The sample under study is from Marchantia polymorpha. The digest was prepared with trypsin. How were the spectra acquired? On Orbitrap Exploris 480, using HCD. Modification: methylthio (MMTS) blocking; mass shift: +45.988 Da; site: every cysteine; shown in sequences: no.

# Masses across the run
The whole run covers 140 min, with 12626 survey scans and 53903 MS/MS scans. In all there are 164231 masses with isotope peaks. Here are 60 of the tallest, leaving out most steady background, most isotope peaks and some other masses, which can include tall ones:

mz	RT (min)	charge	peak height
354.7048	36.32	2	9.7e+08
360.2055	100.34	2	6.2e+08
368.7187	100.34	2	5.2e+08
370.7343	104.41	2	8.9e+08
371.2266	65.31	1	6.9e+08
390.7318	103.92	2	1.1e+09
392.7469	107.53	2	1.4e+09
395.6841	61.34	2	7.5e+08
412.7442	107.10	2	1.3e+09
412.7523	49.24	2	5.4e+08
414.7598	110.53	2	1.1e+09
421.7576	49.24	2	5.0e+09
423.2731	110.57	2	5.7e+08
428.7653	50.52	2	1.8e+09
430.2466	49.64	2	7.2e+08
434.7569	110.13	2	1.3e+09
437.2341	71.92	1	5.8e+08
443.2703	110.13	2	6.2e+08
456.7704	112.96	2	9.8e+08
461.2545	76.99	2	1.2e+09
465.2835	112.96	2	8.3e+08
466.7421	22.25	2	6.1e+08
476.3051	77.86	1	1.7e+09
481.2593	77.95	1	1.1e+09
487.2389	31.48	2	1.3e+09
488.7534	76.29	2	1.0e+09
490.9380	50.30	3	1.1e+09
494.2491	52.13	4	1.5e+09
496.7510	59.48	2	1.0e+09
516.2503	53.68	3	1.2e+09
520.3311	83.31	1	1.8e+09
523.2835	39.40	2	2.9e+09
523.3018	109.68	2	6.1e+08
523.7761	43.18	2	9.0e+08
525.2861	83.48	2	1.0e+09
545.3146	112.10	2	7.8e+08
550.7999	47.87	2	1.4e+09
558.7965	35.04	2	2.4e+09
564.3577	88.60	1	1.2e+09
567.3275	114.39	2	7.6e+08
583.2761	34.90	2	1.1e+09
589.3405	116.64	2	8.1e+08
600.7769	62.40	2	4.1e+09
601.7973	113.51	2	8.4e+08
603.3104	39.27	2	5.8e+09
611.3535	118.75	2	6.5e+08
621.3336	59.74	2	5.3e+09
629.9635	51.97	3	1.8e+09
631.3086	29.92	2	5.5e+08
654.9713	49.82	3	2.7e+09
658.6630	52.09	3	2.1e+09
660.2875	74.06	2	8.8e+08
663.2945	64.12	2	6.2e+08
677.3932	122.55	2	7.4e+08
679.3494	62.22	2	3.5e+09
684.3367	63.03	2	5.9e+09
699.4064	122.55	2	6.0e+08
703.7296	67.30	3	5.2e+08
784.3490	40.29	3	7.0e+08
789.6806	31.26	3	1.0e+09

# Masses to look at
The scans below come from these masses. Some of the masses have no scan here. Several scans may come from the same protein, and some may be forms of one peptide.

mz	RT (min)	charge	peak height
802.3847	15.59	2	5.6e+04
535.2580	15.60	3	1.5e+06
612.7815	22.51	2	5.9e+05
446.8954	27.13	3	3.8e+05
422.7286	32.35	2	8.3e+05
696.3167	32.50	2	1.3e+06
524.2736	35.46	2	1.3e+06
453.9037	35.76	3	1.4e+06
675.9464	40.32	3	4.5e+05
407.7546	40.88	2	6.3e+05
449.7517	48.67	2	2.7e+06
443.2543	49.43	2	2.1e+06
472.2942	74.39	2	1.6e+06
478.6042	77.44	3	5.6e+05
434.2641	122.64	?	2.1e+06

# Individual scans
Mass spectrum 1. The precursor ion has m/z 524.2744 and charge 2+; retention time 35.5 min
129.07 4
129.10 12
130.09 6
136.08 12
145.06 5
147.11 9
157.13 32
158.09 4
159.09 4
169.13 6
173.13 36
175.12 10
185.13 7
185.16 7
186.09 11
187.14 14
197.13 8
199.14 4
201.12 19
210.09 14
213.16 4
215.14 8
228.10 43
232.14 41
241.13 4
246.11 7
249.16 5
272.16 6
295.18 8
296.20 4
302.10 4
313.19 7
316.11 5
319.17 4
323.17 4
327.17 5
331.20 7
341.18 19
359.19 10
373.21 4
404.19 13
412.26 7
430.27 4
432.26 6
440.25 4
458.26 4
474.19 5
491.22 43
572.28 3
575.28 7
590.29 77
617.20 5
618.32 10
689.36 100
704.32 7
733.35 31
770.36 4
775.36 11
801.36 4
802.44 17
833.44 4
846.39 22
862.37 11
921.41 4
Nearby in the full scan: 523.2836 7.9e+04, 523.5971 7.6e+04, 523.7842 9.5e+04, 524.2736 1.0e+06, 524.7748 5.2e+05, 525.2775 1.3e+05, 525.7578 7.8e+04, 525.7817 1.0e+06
Annotated peaks: 175.12 (y1), 232.14 (y2), 404.19 (y4), 491.22 (y5), 590.29 (y6), 689.36 (y7), 802.44 (y8), 145.06 (b2), 246.11 (b3), 359.19 (b4), 458.26 (b5), 158.09 (y1-NH3), 474.19 (y5-NH3), 572.28 (y6-H2O), 228.10 (b3-H2O), 341.18 (b4-H2O), 440.25 (b5-H2O), 331.20 (a4), 430.27 (a5), 185.16 (int IV-CO), 187.14 (int TI-CO), 197.13 (int TI-H2O), 199.14 (int VV), 213.16 (int IV), 215.14 (int TI)
Proposed sequence: GSTIVVSGDGR [99%]
Source protein: phosphoglucomutase (alpha-D-glucose-1,6-bisphosphate-dependent) (AXG93_2956s1270, A0A176WDE1)

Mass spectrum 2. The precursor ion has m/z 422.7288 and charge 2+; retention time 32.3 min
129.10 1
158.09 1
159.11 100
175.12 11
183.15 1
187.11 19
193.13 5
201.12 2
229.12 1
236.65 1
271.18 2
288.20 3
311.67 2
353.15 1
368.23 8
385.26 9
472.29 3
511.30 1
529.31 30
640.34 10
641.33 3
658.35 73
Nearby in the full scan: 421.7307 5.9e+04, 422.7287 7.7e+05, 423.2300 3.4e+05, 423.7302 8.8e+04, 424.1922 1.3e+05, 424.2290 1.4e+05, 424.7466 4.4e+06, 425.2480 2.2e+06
Annotated peaks: 175.12 (y1), 288.20 (y2), 385.26 (y3), 472.29 (y4), 236.65 (y4^2), 529.31 (y5), 658.35 (y6), 187.11 (b2), 158.09 (y1-NH3), 271.18 (y2-NH3), 368.23 (y3-NH3), 511.30 (y5-H2O), 640.34 (y6-H2O), 159.11 (a2), 201.12 (int VE-CO), 229.12 (int VE)
Proposed sequence: SVEGSPLR [99%]
Source protein: UDENN domain-containing protein (AXG93_763s1430, A0A176WPT7)

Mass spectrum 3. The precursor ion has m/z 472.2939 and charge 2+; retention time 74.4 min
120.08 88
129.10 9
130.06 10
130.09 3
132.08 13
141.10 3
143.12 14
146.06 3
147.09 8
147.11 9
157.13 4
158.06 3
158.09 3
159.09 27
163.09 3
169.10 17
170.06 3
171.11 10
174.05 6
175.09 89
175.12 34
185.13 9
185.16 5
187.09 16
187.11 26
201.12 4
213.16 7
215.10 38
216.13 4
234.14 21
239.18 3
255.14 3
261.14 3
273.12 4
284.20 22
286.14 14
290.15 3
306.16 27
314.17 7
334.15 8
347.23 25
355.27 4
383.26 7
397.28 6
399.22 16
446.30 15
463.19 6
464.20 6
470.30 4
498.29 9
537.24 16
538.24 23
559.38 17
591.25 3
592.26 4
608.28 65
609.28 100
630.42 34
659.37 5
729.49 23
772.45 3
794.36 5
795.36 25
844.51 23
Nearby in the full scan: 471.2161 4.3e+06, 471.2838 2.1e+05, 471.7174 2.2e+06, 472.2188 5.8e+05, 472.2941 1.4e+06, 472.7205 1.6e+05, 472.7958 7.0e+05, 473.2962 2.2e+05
Annotated peaks: 147.11 (y1), 234.14 (y2), 347.23 (y3), 446.30 (y4), 559.38 (y5), 630.42 (y6), 729.49 (y7), 844.51 (y8), 215.10 (b2), 314.17 (b3), 498.29 (b5), 129.10 (y1-H2O), 130.09 (y1-NH3), 216.13 (y2-H2O), 187.11 (a2), 470.30 (a5), 284.20 (int VAL), 286.14 (int DVA), 383.26 (int VALV), 397.28 (int ALVL), 399.22 (int DVAL)
Proposed sequence: VDVALVLSK [99%]
Source protein: phosphoglucomutase (alpha-D-glucose-1,6-bisphosphate-dependent) (AXG93_2956s1270, A0A176WDE1)

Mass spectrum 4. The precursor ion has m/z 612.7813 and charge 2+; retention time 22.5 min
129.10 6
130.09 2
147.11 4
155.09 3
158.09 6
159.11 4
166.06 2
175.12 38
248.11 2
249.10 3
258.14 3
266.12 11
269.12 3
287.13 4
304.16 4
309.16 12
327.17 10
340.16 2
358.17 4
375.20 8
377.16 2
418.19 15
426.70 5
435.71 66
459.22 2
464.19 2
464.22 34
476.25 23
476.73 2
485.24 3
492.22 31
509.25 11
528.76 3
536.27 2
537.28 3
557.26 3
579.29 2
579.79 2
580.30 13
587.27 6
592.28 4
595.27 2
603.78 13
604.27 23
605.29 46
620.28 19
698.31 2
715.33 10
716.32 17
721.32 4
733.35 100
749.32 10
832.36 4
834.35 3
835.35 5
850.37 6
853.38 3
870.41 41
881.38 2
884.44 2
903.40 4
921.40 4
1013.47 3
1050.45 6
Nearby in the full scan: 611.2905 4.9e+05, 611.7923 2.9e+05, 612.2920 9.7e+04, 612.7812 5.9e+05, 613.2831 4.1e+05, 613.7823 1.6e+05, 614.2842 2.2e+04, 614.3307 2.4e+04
Annotated peaks: 175.12 (y1), 304.16 (y2), 375.20 (y3), 476.25 (y4), 605.29 (y5), 733.35 (y6), 870.41 (y7), 435.71 (y7^2), 485.24 (y8^2), 528.76 (y9^2), 557.26 (y10^2), 492.22 (b5), 620.28 (b6), 749.32 (b7), 850.37 (b8), 921.40 (b9), 1050.45 (b10), 158.09 (y1-NH3), 287.13 (y2-NH3), 358.17 (y3-NH3), 459.22 (y4-NH3), 587.27 (y5-H2O), 715.33 (y6-H2O), 716.32 (y6-NH3), 853.38 (y7-NH3), 426.70 (y7-H2O^2), 476.73 (y8-NH3^2), 832.36 (b8-H2O), 903.40 (b9-H2O), 464.22 (a5), 592.28 (a6), 721.32 (a7), 603.78 (precursor-H2O^2), 604.27 (precursor-NH3^2), 266.12 (int HQ)
Proposed sequence: [Gln->pyro-Glu]-QGSVHQETAER [99%]
Source protein: UDENN domain-containing protein (AXG93_763s1430, A0A176WPT7)

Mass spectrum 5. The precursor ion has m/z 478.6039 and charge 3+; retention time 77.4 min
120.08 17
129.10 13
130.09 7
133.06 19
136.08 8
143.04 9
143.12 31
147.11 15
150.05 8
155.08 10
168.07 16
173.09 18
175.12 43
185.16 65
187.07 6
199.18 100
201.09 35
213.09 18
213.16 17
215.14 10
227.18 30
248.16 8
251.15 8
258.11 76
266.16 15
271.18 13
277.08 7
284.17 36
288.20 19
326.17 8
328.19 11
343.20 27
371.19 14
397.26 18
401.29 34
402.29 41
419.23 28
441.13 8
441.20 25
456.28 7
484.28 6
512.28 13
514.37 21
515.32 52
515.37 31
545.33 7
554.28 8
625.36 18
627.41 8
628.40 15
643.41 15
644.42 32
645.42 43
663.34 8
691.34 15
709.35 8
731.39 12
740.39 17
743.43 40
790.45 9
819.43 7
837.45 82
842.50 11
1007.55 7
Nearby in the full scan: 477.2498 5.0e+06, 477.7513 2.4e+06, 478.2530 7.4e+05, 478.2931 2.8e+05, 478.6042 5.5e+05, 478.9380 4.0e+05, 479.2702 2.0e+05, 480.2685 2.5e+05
Annotated peaks: 147.11 (y1), 284.17 (y2), 397.26 (y3), 512.28 (y4), 625.36 (y5), 740.39 (y6), 837.45 (y7), 419.23 (y7^2), 1007.55 (y9), 227.18 (b2), 484.28 (b5), 129.10 (y1-H2O), 130.09 (y1-NH3), 266.16 (y2-H2O), 819.43 (y7-H2O), 199.18 (a2), 456.28 (a5), 258.11 (int AEG), 326.17 (int IPD), 371.19 (int IAEG), 441.20 (int PDID), 554.28 (int PDIDI), 691.34 (int PDIDIH)
Proposed sequence: LIAEGIPDIDIHK [99%]
Source protein: phosphoglucomutase (alpha-D-glucose-1,6-bisphosphate-dependent) (AXG93_2956s1270, A0A176WDE1)

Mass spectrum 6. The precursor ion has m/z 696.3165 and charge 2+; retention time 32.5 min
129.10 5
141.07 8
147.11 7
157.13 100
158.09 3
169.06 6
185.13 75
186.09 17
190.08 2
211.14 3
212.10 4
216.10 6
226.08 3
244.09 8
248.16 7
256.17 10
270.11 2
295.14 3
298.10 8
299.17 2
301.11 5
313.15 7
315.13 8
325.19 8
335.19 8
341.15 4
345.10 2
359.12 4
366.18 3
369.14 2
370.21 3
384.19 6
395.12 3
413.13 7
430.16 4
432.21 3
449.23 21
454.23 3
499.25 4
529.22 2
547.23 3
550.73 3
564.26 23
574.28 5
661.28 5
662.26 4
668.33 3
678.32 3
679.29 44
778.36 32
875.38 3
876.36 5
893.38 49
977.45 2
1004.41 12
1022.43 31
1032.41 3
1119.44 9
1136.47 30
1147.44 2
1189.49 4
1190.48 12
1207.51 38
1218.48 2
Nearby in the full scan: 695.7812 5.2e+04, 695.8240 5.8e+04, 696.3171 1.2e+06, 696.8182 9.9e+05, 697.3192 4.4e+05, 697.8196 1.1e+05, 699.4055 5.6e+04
Annotated peaks: 147.11 (y1), 248.16 (y2), 335.19 (y3), 449.23 (y4), 564.26 (y5), 679.29 (y6), 778.36 (y7), 893.38 (y8), 1022.43 (y9), 1136.47 (y10), 1207.51 (y11), 185.13 (b2), 256.17 (b3), 370.21 (b4), 499.25 (b5), 129.10 (y1-H2O), 432.21 (y4-NH3), 547.23 (y5-NH3), 661.28 (y6-H2O), 662.26 (y6-NH3), 875.38 (y8-H2O), 876.36 (y8-NH3), 1004.41 (y9-H2O), 1119.44 (y10-NH3), 1189.49 (y11-H2O), 1190.48 (y11-NH3), 157.13 (a2), 158.09 (int AN-CO), 186.09 (int AN), 216.10 (int NE-CO), 226.08 (int NE-H2O), 244.09 (int NE), 299.17 (int LAN), 315.13 (int ANE), 345.10 (int DDN), 359.12 (int NED), 430.16 (int ANED)
Proposed sequence: ALANEDVDDNSTK [99%]
Source protein: ZFYVE26-like TPR repeats domain-containing protein (AXG93_4193s1000, A0A176W3S7)

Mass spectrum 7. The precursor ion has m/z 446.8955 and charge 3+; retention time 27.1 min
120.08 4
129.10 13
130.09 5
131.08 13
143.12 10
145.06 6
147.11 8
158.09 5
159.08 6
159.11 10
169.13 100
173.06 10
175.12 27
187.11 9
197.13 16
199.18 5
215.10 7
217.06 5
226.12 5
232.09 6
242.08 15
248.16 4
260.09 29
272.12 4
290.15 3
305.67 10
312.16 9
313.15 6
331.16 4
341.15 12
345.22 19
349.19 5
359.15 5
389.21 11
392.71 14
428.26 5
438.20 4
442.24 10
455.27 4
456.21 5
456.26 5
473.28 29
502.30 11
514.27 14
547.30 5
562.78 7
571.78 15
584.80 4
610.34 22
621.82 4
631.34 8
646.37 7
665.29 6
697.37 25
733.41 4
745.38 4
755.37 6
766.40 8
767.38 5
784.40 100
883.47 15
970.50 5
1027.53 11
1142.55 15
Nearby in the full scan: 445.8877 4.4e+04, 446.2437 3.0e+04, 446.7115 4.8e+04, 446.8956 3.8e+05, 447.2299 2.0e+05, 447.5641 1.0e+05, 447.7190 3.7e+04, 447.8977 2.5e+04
Annotated peaks: 175.12 (y1), 345.22 (y3), 473.28 (y4), 610.34 (y5), 305.67 (y5^2), 697.37 (y6), 349.19 (y6^2), 784.40 (y7), 392.71 (y7^2), 883.47 (y8), 442.24 (y8^2), 970.50 (y9), 1027.53 (y10), 514.27 (y10^2), 1142.55 (y11), 571.78 (y11^2), 197.13 (b2), 312.16 (b3), 456.21 (b5), 158.09 (y1-NH3), 455.27 (y4-H2O), 456.26 (y4-NH3), 766.40 (y7-H2O), 767.38 (y7-NH3), 562.78 (y11-H2O^2), 438.20 (b5-H2O), 169.13 (a2), 145.06 (int GS), 159.11 (int SV-CO), 173.06 (int DG), 187.11 (int SV), 215.10 (int VD), 242.08 (int DGS-H2O), 260.09 (int DGS), 272.12 (int VDG), 331.16 (int GSVS), 359.15 (int VDGS)
Proposed sequence: PVDGSVSSHQGIR [99%]
Source protein: phosphoglucomutase (alpha-D-glucose-1,6-bisphosphate-dependent) (AXG93_2956s1270, A0A176WDE1)

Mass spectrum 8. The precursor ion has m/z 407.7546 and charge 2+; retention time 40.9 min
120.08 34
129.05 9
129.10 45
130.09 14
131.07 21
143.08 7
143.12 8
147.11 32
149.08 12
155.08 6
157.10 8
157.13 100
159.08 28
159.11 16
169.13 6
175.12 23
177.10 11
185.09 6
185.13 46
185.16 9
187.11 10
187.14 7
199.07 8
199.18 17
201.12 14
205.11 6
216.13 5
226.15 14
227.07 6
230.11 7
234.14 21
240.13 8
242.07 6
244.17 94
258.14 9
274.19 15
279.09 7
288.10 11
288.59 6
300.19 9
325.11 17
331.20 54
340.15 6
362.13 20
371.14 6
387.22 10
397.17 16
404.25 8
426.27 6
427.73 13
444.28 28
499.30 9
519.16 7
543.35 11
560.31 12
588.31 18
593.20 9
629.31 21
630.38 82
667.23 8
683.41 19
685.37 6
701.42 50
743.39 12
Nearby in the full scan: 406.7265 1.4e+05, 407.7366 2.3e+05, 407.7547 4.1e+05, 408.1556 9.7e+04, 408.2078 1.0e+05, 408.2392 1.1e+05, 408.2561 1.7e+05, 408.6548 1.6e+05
Annotated peaks: 147.11 (y1), 244.17 (y2), 331.20 (y3), 444.28 (y4), 543.35 (y5), 630.38 (y6), 701.42 (y7), 185.13 (b2), 129.10 (y1-H2O), 130.09 (y1-NH3), 226.15 (y2-H2O), 426.27 (y4-H2O), 683.41 (y7-H2O), 157.13 (a2), 157.10 (int SP-CO), 159.08 (int AS), 159.11 (int SV-CO), 185.09 (int SP), 187.11 (int SV), 201.12 (int IS), 240.13 (int ASV-H2O), 258.14 (int ASV), 300.19 (int SVI), 387.22 (int SVIS)
Proposed sequence: LASVISPK [99%]
Source protein: UDENN domain-containing protein (AXG93_763s1430, A0A176WPT7)

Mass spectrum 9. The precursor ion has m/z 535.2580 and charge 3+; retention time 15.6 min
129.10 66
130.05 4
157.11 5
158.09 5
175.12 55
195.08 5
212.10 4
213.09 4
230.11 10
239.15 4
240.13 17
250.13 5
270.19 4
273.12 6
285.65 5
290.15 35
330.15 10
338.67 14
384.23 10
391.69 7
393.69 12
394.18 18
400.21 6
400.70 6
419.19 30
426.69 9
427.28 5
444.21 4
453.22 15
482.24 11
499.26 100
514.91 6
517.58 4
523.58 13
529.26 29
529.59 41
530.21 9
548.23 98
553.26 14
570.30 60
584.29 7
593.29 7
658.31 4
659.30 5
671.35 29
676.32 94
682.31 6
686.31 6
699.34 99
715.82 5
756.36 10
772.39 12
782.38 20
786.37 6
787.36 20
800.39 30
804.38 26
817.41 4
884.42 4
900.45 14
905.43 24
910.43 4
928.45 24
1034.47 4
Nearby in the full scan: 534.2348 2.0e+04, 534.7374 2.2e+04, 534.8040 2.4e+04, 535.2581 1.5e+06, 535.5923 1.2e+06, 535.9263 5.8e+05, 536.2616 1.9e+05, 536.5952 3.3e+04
Annotated peaks: 175.12 (y1), 290.15 (y2), 419.19 (y3), 548.23 (y4), 676.32 (y5), 338.67 (y5^2), 804.38 (y6), 905.43 (y7), 453.22 (y7^2), 1034.47 (y8), 553.26 (y9^2), 270.19 (b2), 384.23 (b3), 499.26 (b4), 250.13 (b4^2), 570.30 (b5), 285.65 (b5^2), 699.34 (b6), 800.39 (b7), 400.70 (b7^2), 928.45 (b8), 593.29 (b10^2), 157.11 (y1-H2O), 158.09 (y1-NH3), 273.12 (y2-NH3), 658.31 (y5-H2O), 659.30 (y5-NH3), 330.15 (y5-NH3^2), 786.37 (y6-H2O), 787.36 (y6-NH3), 393.69 (y6-H2O^2), 394.18 (y6-NH3^2), 444.21 (y7-H2O^2), 715.82 (y12-NH3^2), 482.24 (b4-NH3), 682.31 (b6-NH3), 782.38 (b7-H2O), 391.69 (b7-H2O^2), 910.43 (b8-H2O), 584.29 (b10-H2O^2), 671.35 (a6), 772.39 (a7), 900.45 (a8), 529.26 (precursor-H2O^3), 529.59 (precursor-NH3^3), 212.10 (int TQ-H2O), 230.11 (int TQ)
Proposed sequence: RLNDAETQKEEDR [99%]
Source protein: ZFYVE26-like TPR repeats domain-containing protein (AXG93_4193s1000, A0A176W3S7)

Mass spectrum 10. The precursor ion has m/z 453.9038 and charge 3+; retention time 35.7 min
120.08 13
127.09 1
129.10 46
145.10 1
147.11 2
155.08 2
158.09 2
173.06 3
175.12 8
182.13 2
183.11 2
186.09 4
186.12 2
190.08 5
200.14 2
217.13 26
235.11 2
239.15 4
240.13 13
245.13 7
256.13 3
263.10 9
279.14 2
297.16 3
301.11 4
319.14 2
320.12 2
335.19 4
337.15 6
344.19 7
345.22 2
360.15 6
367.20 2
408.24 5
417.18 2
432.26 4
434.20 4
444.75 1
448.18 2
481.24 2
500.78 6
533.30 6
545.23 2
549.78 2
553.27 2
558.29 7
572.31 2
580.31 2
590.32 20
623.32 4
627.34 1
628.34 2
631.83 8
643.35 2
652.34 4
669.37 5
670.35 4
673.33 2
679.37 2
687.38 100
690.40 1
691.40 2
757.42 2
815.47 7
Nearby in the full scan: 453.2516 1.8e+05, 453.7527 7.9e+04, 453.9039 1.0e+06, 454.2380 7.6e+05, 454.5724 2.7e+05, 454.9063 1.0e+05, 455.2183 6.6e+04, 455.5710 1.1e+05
Annotated peaks: 175.12 (y1), 345.22 (y3), 432.26 (y4), 533.30 (y5), 590.32 (y6), 687.38 (y7), 344.19 (y7^2), 815.47 (y8), 408.24 (y8^2), 500.78 (y10^2), 558.29 (y11^2), 631.83 (y12^2), 245.13 (b2), 360.15 (b3), 417.18 (b4), 545.23 (b5), 673.33 (b6), 158.09 (y1-NH3), 572.31 (y6-H2O), 669.37 (y7-H2O), 670.35 (y7-NH3), 335.19 (y7-H2O^2), 549.78 (y11-NH3^2), 623.32 (y12-NH3^2), 217.13 (a2), 127.09 (int PG-CO), 155.08 (int PG), 173.06 (int DG), 186.09 (int GQ), 235.11 (int FD-CO), 256.13 (int PGT), 263.10 (int FD), 301.11 (int DGQ), 320.12 (int FDG), 448.18 (int FDGQ), 120.08 (imm F)
Proposed sequence: PFDGQKPGTSGLR [99%]
Source protein: phosphoglucomutase (alpha-D-glucose-1,6-bisphosphate-dependent) (AXG93_2956s1270, A0A176WDE1)

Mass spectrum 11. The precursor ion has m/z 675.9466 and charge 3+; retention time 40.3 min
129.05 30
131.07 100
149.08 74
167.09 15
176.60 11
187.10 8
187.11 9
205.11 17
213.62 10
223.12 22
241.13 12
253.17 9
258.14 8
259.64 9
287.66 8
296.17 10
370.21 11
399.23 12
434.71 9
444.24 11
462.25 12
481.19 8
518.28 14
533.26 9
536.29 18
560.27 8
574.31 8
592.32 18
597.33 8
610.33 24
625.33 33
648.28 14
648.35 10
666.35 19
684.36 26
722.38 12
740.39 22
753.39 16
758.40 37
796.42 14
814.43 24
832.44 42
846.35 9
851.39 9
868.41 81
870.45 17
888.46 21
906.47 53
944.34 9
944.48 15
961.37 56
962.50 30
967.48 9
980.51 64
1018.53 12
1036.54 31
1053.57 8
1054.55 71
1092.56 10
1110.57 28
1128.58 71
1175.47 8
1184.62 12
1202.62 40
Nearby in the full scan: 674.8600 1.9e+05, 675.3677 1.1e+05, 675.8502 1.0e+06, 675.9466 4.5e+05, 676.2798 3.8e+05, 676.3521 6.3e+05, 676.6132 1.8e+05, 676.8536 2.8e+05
Annotated peaks: 533.26 (y4), 648.28 (y5), 399.23 (b3), 625.33 (b5), 753.39 (b6), 868.41 (b7), 434.71 (b7^2), 967.48 (b8), 258.14 (y2-H2O), 846.35 (y7-H3PO4), 961.37 (y8-H3PO4), 481.19 (y8-H3PO4^2), 1175.47 (y10-H3PO4), 253.17 (b2-NH3), 851.39 (b7-NH3), 597.33 (a5)
Proposed sequence: LREPEQDVDS[Phospho]EDEQEK [98%]
Source protein: ZFYVE26-like TPR repeats domain-containing protein (AXG93_4193s1000, A0A176W3S7)

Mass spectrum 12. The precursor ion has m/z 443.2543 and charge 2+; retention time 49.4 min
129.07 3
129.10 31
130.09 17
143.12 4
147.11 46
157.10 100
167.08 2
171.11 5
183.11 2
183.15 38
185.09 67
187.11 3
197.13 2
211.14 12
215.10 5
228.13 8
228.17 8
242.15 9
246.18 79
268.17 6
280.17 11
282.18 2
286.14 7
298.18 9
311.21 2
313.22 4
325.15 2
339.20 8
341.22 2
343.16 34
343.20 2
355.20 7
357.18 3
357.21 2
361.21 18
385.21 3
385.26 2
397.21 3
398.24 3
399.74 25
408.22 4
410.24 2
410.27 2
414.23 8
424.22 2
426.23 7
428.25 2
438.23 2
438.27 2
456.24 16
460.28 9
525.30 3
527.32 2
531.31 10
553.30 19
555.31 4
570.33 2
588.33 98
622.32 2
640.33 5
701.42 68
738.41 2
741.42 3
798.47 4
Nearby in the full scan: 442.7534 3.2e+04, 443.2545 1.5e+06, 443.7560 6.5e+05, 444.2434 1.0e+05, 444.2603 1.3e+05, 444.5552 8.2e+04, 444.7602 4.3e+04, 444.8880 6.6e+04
Annotated peaks: 147.11 (y1), 246.18 (y2), 361.21 (y3), 460.28 (y4), 531.31 (y5), 588.33 (y6), 701.42 (y7), 798.47 (y8), 399.74 (y8^2), 185.09 (b2), 298.18 (b3), 355.20 (b4), 426.23 (b5), 525.30 (b6), 640.33 (b7), 129.10 (y1-H2O), 130.09 (y1-NH3), 228.17 (y2-H2O), 343.20 (y3-H2O), 570.33 (y6-H2O), 167.08 (b2-H2O), 280.17 (b3-H2O), 408.22 (b5-H2O), 622.32 (b7-H2O), 157.10 (a2), 398.24 (a5), 129.07 (int GA), 143.12 (int LG-CO), 171.11 (int LG), 183.15 (int PL-CO), 187.11 (int VD-CO), 211.14 (int PL), 215.10 (int VD), 228.13 (int GAV), 242.15 (int LGA), 268.17 (int PLG), 286.14 (int AVD), 339.20 (int PLGA), 341.22 (int LGAV), 343.16 (int GAVD), 385.21 (int AVDV), 438.27 (int PLGAV), 553.30 (int PLGAVD)
Proposed sequence: SPLGAVDVK [99%]
Source protein: ZFYVE26-like TPR repeats domain-containing protein (AXG93_4193s1000, A0A176W3S7)

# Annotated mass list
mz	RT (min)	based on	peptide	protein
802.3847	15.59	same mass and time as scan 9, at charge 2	RLNDAETQKEEDR	ZFYVE26-like TPR repeats domain-containing protein (A0A176W3S7)
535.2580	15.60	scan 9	RLNDAETQKEEDR	ZFYVE26-like TPR repeats domain-containing protein (A0A176W3S7)
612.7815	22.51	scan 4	[Gln->pyro-Glu]-QGSVHQETAER	UDENN domain-containing protein (A0A176WPT7)
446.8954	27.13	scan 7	PVDGSVSSHQGIR	phosphoglucomutase (alpha-D-glucose-1,6-bisphosphate-dependent) (A0A176WDE1)
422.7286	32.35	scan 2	SVEGSPLR	UDENN domain-containing protein (A0A176WPT7)
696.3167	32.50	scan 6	ALANEDVDDNSTK	ZFYVE26-like TPR repeats domain-containing protein (A0A176W3S7)
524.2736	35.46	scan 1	GSTIVVSGDGR	phosphoglucomutase (alpha-D-glucose-1,6-bisphosphate-dependent) (A0A176WDE1)
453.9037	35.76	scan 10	PFDGQKPGTSGLR	phosphoglucomutase (alpha-D-glucose-1,6-bisphosphate-dependent) (A0A176WDE1)
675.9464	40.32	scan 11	LREPEQDVDS[Phospho]EDEQEK	ZFYVE26-like TPR repeats domain-containing protein (A0A176W3S7)
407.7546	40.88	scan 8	LASVISPK	UDENN domain-containing protein (A0A176WPT7)
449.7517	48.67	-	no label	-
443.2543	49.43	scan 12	SPLGAVDVK	ZFYVE26-like TPR repeats domain-containing protein (A0A176W3S7)
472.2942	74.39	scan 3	VDVALVLSK	phosphoglucomutase (alpha-D-glucose-1,6-bisphosphate-dependent) (A0A176WDE1)
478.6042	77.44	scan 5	LIAEGIPDIDIHK	phosphoglucomutase (alpha-D-glucose-1,6-bisphosphate-dependent) (A0A176WDE1)
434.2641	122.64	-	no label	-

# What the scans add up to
- Scans 1, 3, 5, 7 and 10: 5 peptides of phosphoglucomutase (alpha-D-glucose-1,6-bisphosphate-dependent) (AXG93_2956s1270, A0A176WDE1). These scans cover residues 120-132, 162-172, 272-284, 606-618 and 667-675 of its 689 residues.
- Scans 2, 4 and 8: 3 peptides of UDENN domain-containing protein (AXG93_763s1430, A0A176WPT7). These scans cover residues 135-142, 209-219 and 256-263 of its 932 residues.
- Scans 6, 9, 11 and 12: 4 peptides of ZFYVE26-like TPR repeats domain-containing protein (AXG93_4193s1000, A0A176W3S7). These scans cover residues 1335-1347, 1621-1633, 1640-1655 and 1679-1687 of its 2862 residues.